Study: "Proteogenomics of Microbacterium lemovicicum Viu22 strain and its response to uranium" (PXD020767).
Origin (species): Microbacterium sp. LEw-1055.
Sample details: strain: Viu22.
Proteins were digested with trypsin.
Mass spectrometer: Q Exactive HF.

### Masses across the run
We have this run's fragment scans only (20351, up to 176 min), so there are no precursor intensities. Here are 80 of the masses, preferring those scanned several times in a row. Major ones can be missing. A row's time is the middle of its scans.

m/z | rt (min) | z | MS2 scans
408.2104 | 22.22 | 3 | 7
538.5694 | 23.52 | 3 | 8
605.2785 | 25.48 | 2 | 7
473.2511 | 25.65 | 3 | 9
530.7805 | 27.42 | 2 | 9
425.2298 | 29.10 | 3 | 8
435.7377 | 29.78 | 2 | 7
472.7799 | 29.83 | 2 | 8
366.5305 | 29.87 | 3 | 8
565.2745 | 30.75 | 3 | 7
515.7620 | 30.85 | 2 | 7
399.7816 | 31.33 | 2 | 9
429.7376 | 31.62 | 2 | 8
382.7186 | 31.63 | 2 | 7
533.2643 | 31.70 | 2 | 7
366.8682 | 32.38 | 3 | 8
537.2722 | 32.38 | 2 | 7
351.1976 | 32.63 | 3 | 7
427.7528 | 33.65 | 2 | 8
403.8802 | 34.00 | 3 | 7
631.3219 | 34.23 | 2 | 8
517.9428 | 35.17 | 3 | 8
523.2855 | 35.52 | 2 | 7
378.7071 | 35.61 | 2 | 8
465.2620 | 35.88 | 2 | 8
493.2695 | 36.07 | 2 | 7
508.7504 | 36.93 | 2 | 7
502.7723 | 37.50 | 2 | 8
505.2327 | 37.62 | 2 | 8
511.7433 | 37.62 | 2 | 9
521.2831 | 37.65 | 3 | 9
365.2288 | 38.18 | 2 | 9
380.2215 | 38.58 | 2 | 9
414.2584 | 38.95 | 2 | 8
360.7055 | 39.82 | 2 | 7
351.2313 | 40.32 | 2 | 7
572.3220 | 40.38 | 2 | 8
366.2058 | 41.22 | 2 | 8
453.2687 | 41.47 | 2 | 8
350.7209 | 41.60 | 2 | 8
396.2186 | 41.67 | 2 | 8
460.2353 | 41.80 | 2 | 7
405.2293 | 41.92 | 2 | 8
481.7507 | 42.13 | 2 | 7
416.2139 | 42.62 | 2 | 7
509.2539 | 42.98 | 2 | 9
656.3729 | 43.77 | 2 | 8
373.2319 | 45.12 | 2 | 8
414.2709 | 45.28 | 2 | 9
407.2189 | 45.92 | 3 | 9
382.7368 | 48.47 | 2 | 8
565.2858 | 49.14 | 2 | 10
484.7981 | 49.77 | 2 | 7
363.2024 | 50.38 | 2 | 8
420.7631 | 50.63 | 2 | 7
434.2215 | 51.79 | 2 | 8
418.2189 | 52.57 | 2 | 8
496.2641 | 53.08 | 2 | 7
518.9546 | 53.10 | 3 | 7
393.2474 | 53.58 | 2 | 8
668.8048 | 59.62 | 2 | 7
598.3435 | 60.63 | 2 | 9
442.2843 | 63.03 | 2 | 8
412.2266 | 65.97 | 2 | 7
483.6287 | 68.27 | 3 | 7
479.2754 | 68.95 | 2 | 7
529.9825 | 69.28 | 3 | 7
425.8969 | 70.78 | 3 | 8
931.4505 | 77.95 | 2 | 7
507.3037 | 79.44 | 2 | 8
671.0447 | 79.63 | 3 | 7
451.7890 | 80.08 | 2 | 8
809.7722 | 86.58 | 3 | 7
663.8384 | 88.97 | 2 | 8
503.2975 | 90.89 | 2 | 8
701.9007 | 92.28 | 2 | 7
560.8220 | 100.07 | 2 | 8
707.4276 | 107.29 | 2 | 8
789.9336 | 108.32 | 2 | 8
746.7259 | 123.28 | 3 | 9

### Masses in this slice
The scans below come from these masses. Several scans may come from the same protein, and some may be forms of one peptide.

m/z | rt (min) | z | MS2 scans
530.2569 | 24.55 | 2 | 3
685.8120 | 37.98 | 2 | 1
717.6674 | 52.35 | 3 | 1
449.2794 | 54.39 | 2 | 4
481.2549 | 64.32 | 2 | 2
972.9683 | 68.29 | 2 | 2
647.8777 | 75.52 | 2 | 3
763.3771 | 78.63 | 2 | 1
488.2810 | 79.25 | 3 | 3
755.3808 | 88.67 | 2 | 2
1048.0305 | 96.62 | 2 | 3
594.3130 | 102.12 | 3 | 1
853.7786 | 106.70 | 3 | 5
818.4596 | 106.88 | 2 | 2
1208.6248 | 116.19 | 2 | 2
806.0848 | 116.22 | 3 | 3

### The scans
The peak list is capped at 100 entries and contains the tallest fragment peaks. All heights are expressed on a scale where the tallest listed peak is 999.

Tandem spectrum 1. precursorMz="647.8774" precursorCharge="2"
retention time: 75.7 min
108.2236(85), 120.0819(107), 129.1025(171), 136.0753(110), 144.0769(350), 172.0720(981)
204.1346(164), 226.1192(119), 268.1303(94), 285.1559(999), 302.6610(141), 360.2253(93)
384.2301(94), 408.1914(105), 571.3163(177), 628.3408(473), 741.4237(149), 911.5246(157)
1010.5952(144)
Ion assignments:
m/z 204.1346: y2
m/z 360.2253: y4
m/z 571.3163: y6
m/z 628.3408: y7
m/z 741.4237: y8
m/z 911.5246: y10
m/z 1010.5952: y11
m/z 172.0720: b2
m/z 285.1559: b3
m/z 384.2301: b4
m/z 129.1025: y1-H2O
m/z 268.1303: b3-NH3
m/z 144.0769: a2
Rank 1: NGIVGIIGPNGVGK
Reliability: near certain

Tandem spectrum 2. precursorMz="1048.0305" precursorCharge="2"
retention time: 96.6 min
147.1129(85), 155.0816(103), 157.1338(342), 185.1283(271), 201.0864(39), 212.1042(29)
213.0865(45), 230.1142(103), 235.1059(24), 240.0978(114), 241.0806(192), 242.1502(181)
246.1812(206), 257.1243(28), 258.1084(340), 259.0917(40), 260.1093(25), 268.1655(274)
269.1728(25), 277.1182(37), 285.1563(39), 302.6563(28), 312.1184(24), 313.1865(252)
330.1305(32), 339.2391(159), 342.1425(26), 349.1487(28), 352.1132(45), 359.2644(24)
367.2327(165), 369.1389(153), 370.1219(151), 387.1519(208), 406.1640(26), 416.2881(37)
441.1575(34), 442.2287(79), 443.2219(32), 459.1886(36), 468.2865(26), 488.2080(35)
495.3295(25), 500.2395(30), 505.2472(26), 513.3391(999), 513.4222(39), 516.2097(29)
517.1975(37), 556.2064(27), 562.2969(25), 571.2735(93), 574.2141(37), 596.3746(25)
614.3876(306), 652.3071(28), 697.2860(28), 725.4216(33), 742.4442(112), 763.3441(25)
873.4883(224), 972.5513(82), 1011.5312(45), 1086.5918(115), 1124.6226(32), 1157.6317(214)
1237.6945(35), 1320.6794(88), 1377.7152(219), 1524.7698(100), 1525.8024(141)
Ion assignments:
m/z 147.1129: y1
m/z 246.1812: y2
m/z 359.2644: y3
m/z 416.2881: y4
m/z 513.3391: y5
m/z 614.3876: y6
m/z 742.4442: y7
m/z 873.4883: y8
m/z 972.5513: y9
m/z 1086.5918: y10
m/z 1157.6317: y11
m/z 1377.7152: y13
m/z 1524.7698: y14
m/z 185.1283: b2
m/z 313.1865: b3
m/z 442.2287: b4
m/z 571.2735: b5
m/z 596.3746: y6-H2O
m/z 725.4216: y7-NH3
m/z 157.1338: a2
m/z 155.0816: int PG
m/z 212.1042: int QT-H2O
m/z 230.1142: int QT
m/z 235.1059: int YA
m/z 240.0978: int QE-H2O
m/z 241.0806: int EE-H2O
m/z 242.1502: int LQ
m/z 258.1084: int QE
m/z 259.0917: int EE
m/z 268.1655: int PGL
m/z 277.1182: int EF
m/z 285.1563: int ANV
m/z 349.1487: int YAN
m/z 367.2327: int PGLV
m/z 369.1389: int QEE-H2O
m/z 387.1519: int QEE
Rank 1: ALQEEFGYANVMQTPGLVK
Reliability: near certain

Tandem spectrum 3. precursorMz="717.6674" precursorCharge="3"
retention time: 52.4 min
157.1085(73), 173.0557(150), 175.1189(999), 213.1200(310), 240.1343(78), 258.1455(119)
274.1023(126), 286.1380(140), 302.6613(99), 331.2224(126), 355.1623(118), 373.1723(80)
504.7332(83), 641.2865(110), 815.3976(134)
Ion assignments:
m/z 175.1189: y1
m/z 331.2224: y2
m/z 815.3976: y6
m/z 173.0557: b2
m/z 286.1380: b3
m/z 373.1723: b4
m/z 157.1085: y1-H2O
m/z 355.1623: b4-H2O
m/z 258.1455: a3
m/z 274.1023: int SAD
m/z 641.2865: int PEEER
Rank 1: DGLSADEHNFLHPEEERR
Reliability: very likely

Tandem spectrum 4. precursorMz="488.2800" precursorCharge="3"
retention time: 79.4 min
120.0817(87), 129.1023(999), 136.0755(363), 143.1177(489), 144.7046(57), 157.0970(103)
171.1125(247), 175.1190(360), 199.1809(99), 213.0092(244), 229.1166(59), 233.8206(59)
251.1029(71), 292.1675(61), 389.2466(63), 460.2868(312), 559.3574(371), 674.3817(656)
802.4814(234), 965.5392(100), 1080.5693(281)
Ion assignments:
m/z 175.1190: y1
m/z 389.2466: y3
m/z 460.2868: y4
m/z 559.3574: y5
m/z 674.3817: y6
m/z 802.4814: y7
m/z 965.5392: y8
m/z 1080.5693: y9
m/z 157.0970: b2
m/z 129.1023: a2
m/z 143.1177: int GL-CO
m/z 171.1125: int GL
m/z 229.1166: int ID
m/z 292.1675: int YK
m/z 136.0755: Y immonium
Rank 1: VGLIDYKDVATLR
Reliability: near certain

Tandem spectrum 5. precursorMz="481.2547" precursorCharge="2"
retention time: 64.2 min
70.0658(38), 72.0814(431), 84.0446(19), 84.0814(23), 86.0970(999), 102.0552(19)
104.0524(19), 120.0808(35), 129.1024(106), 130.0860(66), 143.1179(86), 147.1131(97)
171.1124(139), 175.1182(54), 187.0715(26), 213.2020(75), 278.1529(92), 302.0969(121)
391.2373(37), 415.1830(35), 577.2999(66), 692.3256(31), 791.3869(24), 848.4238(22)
Ion assignments:
m/z 147.1131: y1
m/z 278.1529: y2
m/z 391.2373: y3
m/z 577.2999: y5
m/z 692.3256: y6
m/z 791.3869: y7
m/z 848.4238: y8
m/z 171.1124: b2
m/z 129.1024: y1-H2O
m/z 130.0860: y1-NH3
m/z 143.1179: a2
m/z 187.0715: int DA
m/z 302.0969: int DAD
m/z 415.1830: int DADL
m/z 72.0814: V immonium
m/z 84.0814: K-NH3 immonium
m/z 86.0970: L/I immonium
m/z 104.0524: M immonium
Rank 1: LGVDADLMK
Reliability: near certain

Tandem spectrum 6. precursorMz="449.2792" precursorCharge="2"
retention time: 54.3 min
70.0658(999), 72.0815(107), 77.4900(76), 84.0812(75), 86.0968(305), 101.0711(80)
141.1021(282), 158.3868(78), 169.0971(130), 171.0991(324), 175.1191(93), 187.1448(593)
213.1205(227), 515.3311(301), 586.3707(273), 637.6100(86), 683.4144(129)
Ion assignments:
m/z 175.1191: y1
m/z 515.3311: y5
m/z 586.3707: y6
m/z 683.4144: y7
m/z 187.1448: a2
m/z 141.1021: int PA-CO
m/z 169.0971: int PA
m/z 70.0658: P immonium
m/z 72.0815: V immonium
m/z 86.0968: L/I immonium
Rank 1: TLPAGVALR
Reliability: near certain

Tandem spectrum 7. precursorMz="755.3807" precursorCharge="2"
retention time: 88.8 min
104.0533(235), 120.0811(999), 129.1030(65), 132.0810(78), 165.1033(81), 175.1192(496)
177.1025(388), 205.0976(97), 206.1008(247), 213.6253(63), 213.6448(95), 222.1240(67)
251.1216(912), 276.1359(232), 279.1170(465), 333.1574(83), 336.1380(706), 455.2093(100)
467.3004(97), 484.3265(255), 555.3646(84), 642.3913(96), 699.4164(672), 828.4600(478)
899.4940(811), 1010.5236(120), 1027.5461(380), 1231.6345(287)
Ion assignments:
m/z 175.1192: y1
m/z 484.3265: y4
m/z 555.3646: y5
m/z 642.3913: y6
m/z 699.4164: y7
m/z 828.4600: y8
m/z 899.4940: y9
m/z 1027.5461: y10
m/z 1231.6345: y12
m/z 279.1170: b2
m/z 336.1380: b3
m/z 467.3004: y4-NH3
m/z 1010.5236: y10-NH3
m/z 251.1216: a2
m/z 177.1025: int FG-CO
m/z 205.0976: int FG
m/z 276.1359: int FQ
m/z 333.1574: int GFQ
m/z 104.0533: M immonium
m/z 120.0811: F immonium
Rank 1: MFGFQAEGSAPLVR
Reliability: near certain

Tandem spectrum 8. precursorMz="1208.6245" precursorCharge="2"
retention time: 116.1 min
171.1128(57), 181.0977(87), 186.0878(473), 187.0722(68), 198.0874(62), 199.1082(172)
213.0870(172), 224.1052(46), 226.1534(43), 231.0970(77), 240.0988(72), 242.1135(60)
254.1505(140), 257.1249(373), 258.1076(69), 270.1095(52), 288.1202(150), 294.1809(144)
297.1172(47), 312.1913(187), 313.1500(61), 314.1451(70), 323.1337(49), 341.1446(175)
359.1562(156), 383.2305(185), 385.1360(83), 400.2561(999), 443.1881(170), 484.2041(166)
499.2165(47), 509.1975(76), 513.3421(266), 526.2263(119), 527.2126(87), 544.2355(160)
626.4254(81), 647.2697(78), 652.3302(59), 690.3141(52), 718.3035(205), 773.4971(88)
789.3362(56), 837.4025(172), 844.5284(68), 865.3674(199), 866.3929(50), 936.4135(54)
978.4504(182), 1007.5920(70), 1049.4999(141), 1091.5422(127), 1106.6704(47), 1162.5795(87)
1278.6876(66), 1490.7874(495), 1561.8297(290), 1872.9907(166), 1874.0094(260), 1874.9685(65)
Ion assignments:
m/z 400.2561: y4
m/z 513.3421: y5
m/z 626.4254: y6
m/z 773.4971: y7
m/z 844.5284: y8
m/z 1007.5920: y9
m/z 1106.6704: y10
m/z 1490.7874: y14
m/z 1561.8297: y15
m/z 1872.9907: y18
m/z 186.0878: b2
m/z 257.1249: b3
m/z 314.1451: b4
m/z 443.1881: b5
m/z 544.2355: b6
m/z 383.2305: y4-NH3
m/z 240.0988: b3-NH3
m/z 297.1172: b4-NH3
m/z 526.2263: b6-H2O
m/z 527.2126: b6-NH3
m/z 837.4025: b9-H2O
m/z 171.1128: int TP-CO
m/z 181.0977: int TP-H2O
m/z 187.0722: int GE
m/z 199.1082: int TP
m/z 213.0870: int PD
m/z 231.0970: int ET
m/z 254.1505: int PGV
m/z 258.1076: int AGE
m/z 270.1095: int PDG
m/z 288.1202: int GET
m/z 294.1809: int PTI-H2O
m/z 312.1913: int PTI
m/z 341.1446: int APDG
m/z 359.1562: int AGET
m/z 385.1360: int PDGD
m/z 484.2041: int PDGDV
m/z 647.2697: int PDGDVY
m/z 1874.0094: y18 13C
Rank 1: NAAGETPTIAPDGDVYAFILPGVK
Reliability: near certain

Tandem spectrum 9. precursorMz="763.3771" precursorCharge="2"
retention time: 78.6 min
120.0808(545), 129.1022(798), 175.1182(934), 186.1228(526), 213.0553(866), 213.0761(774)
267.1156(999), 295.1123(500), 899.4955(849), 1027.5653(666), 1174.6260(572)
Relative to scan 7, the neutral mass is about 15.99 Da heavier. The peaks in common include that scan's y1, y9 and y10. Shifted by that mass: scan 7's b2 to 295.1123.
Ion assignments:
m/z 175.1182: y1
m/z 899.4955: y9
m/z 1027.5653: y10
m/z 1174.6260: y11
m/z 295.1123: b2
m/z 267.1156: a2
m/z 120.0808: F immonium
Rank 1: M[Oxidation]FGFQAEGSAPLVR
Reliability: very likely

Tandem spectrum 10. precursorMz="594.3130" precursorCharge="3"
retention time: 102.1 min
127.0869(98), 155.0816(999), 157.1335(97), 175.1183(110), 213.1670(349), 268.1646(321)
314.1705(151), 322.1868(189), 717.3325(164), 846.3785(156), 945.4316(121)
Ion assignments:
m/z 175.1183: y1
m/z 322.1868: y2
m/z 717.3325: y5
m/z 846.3785: y6
m/z 945.4316: y7
m/z 268.1646: int PGI
m/z 314.1705: int LAE
Rank 1: AAPGILAEIVEHEEFR
Reliability: very likely

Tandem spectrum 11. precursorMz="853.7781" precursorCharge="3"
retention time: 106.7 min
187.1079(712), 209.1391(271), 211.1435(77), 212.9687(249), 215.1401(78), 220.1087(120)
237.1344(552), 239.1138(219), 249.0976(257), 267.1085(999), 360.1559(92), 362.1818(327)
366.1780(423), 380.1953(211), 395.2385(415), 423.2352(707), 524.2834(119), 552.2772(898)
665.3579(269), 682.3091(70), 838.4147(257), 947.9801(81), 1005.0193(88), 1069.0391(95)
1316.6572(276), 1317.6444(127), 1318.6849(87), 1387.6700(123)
Ion assignments:
m/z 682.3091: y6
m/z 838.4147: y7
m/z 947.9801: y17++
m/z 1069.0391: y19++
m/z 187.1079: b2
m/z 423.2352: b4
m/z 552.2772: b5
m/z 665.3579: b6
m/z 1316.6572: y12-NH3
m/z 1387.6700: y13-NH3
m/z 395.2385: a4
m/z 524.2834: a5
m/z 209.1391: int VH-CO
m/z 211.1435: int PL
m/z 237.1344: int VH
m/z 239.1138: int HE-CO
m/z 249.0976: int HE-H2O
m/z 267.1085: int HE
m/z 366.1780: int VHE
Rank 1: SVVHELFTEIAPLVADREGGYTR
Reliability: very likely

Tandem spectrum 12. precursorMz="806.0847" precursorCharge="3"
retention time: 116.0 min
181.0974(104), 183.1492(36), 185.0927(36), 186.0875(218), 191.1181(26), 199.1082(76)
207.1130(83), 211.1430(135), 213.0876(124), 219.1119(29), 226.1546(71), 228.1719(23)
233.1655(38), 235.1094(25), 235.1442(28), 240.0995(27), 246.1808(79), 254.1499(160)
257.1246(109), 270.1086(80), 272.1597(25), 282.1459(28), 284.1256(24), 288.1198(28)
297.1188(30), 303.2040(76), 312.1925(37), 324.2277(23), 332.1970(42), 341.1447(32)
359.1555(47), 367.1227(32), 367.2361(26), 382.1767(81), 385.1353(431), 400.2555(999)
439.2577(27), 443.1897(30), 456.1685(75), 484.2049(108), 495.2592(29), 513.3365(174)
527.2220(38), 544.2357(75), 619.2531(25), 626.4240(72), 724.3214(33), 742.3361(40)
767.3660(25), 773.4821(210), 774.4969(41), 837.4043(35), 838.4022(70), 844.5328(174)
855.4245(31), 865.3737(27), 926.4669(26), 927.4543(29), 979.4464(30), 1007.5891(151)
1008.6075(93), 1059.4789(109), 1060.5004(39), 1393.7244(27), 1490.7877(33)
The same neutral mass as scan 8, at another charge and at about the same time. The peaks in common include scan 8's b6, y4, y5, y6, y7, y8, y9 and y14.
Ion assignments:
m/z 246.1808: y2
m/z 303.2040: y3
m/z 400.2555: y4
m/z 513.3365: y5
m/z 626.4240: y6
m/z 773.4821: y7
m/z 844.5328: y8
m/z 1007.5891: y9
m/z 1393.7244: y13
m/z 1490.7877: y14
m/z 186.0875: b2
m/z 257.1246: b3
m/z 443.1897: b5
m/z 544.2357: b6
m/z 742.3361: b8
m/z 855.4245: b9
m/z 926.4669: b10
m/z 228.1719: y2-H2O
m/z 240.0995: b3-NH3
m/z 297.1188: b4-NH3
m/z 724.3214: b8-H2O
m/z 837.4043: b9-H2O
m/z 838.4022: b9-NH3
m/z 181.0974: int TP-H2O
m/z 183.1492: int LP-CO
m/z 185.0927: int PD-CO
m/z 191.1181: int AF-CO
m/z 199.1082: int TP
m/z 207.1130: int YA-CO
m/z 211.1430: int LP
m/z 213.0876: int PD
m/z 219.1119: int AF
m/z 235.1094: int YA
m/z 254.1499: int PGV
m/z 270.1086: int PDG
m/z 284.1256: int APD
m/z 288.1198: int GET
m/z 312.1925: int PTI
m/z 324.2277: int ILP
m/z 332.1970: int AFI
m/z 341.1447: int APDG
m/z 359.1555: int AGET
m/z 367.2361: int LPGV
m/z 382.1767: int YAF
m/z 385.1353: int PDGD
m/z 484.2049: int PDGDV
m/z 495.2592: int YAFI
Rank 1: NAAGETPTIAPDGDVYAFILPGVK
Reliability: near certain

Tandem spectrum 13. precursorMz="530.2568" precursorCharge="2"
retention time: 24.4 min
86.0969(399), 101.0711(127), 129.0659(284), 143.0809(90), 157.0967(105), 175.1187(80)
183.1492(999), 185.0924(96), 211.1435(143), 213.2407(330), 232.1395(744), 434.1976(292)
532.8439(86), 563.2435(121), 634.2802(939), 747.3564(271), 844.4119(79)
Ion assignments:
m/z 175.1187: y1
m/z 232.1395: y2
m/z 434.1976: y4
m/z 563.2435: y5
m/z 634.2802: y6
m/z 747.3564: y7
m/z 844.4119: y8
m/z 129.0659: b2
m/z 101.0711: a2
m/z 157.0967: int SP-CO
m/z 183.1492: int PI-CO
m/z 185.0924: int SP
m/z 211.1435: int PI
m/z 86.0969: L/I immonium
Rank 1: GASPIAESDGR
Reliability: near certain

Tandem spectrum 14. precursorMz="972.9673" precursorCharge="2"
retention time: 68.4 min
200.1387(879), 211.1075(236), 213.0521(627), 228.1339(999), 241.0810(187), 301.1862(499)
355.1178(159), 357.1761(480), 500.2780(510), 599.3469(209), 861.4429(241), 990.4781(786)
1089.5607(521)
Ion assignments:
m/z 301.1862: y3
m/z 500.2780: y5
m/z 599.3469: y6
m/z 861.4429: y8
m/z 990.4781: y9
m/z 1089.5607: y10
m/z 228.1339: b2
m/z 357.1761: b3
m/z 211.1075: b2-NH3
m/z 200.1387: a2
Rank 1: NLEENQQVEFDVAQGPK
Reliability: near certain

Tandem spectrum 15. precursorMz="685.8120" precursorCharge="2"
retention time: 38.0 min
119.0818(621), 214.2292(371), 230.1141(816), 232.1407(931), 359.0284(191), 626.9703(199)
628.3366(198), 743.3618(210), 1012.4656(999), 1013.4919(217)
Ion assignments:
m/z 232.1407: y2
m/z 628.3366: y6
m/z 743.3618: y7
m/z 1012.4656: y10
m/z 230.1141: b2
Rank 1: TQEPGDDLAPDGR
Reliability: very likely

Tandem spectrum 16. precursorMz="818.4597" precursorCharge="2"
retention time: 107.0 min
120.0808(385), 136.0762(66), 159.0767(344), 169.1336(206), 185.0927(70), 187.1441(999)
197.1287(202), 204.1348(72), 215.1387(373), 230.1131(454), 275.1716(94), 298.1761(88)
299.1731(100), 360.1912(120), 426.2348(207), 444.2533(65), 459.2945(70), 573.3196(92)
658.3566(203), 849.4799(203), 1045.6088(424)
Ion assignments:
m/z 204.1348: y2
m/z 275.1716: y3
m/z 459.2945: y5
m/z 849.4799: y8
m/z 1045.6088: y10
m/z 215.1387: b2
m/z 444.2533: b5
m/z 197.1287: b2-H2O
m/z 298.1761: b3-H2O
m/z 426.2348: b5-H2O
m/z 187.1441: a2
m/z 159.0767: int TG
m/z 230.1131: int TGA
m/z 299.1731: int LNA
m/z 360.1912: int PVY
m/z 658.3566: int PVYLNA
m/z 120.0808: F immonium
m/z 136.0762: Y immonium
Rank 1: TLTGAFPVYLNAIAGK
Reliability: very likely

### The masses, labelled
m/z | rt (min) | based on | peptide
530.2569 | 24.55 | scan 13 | GASPIAESDGR
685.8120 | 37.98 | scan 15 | TQEPGDDLAPDGR
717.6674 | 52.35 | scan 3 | DGLSADEHNFLHPEEERR
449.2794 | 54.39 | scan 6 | TLPAGVALR
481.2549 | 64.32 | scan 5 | LGVDADLMK
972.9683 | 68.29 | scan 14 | NLEENQQVEFDVAQGPK
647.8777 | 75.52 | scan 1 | NGIVGIIGPNGVGK
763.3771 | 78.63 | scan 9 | M[Oxidation]FGFQAEGSAPLVR
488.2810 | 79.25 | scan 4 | VGLIDYKDVATLR
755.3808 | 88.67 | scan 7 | MFGFQAEGSAPLVR
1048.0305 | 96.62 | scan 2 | ALQEEFGYANVMQTPGLVK
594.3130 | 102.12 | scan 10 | AAPGILAEIVEHEEFR
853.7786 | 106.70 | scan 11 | SVVHELFTEIAPLVADREGGYTR
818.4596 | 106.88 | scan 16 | TLTGAFPVYLNAIAGK
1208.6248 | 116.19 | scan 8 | NAAGETPTIAPDGDVYAFILPGVK
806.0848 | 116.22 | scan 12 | NAAGETPTIAPDGDVYAFILPGVK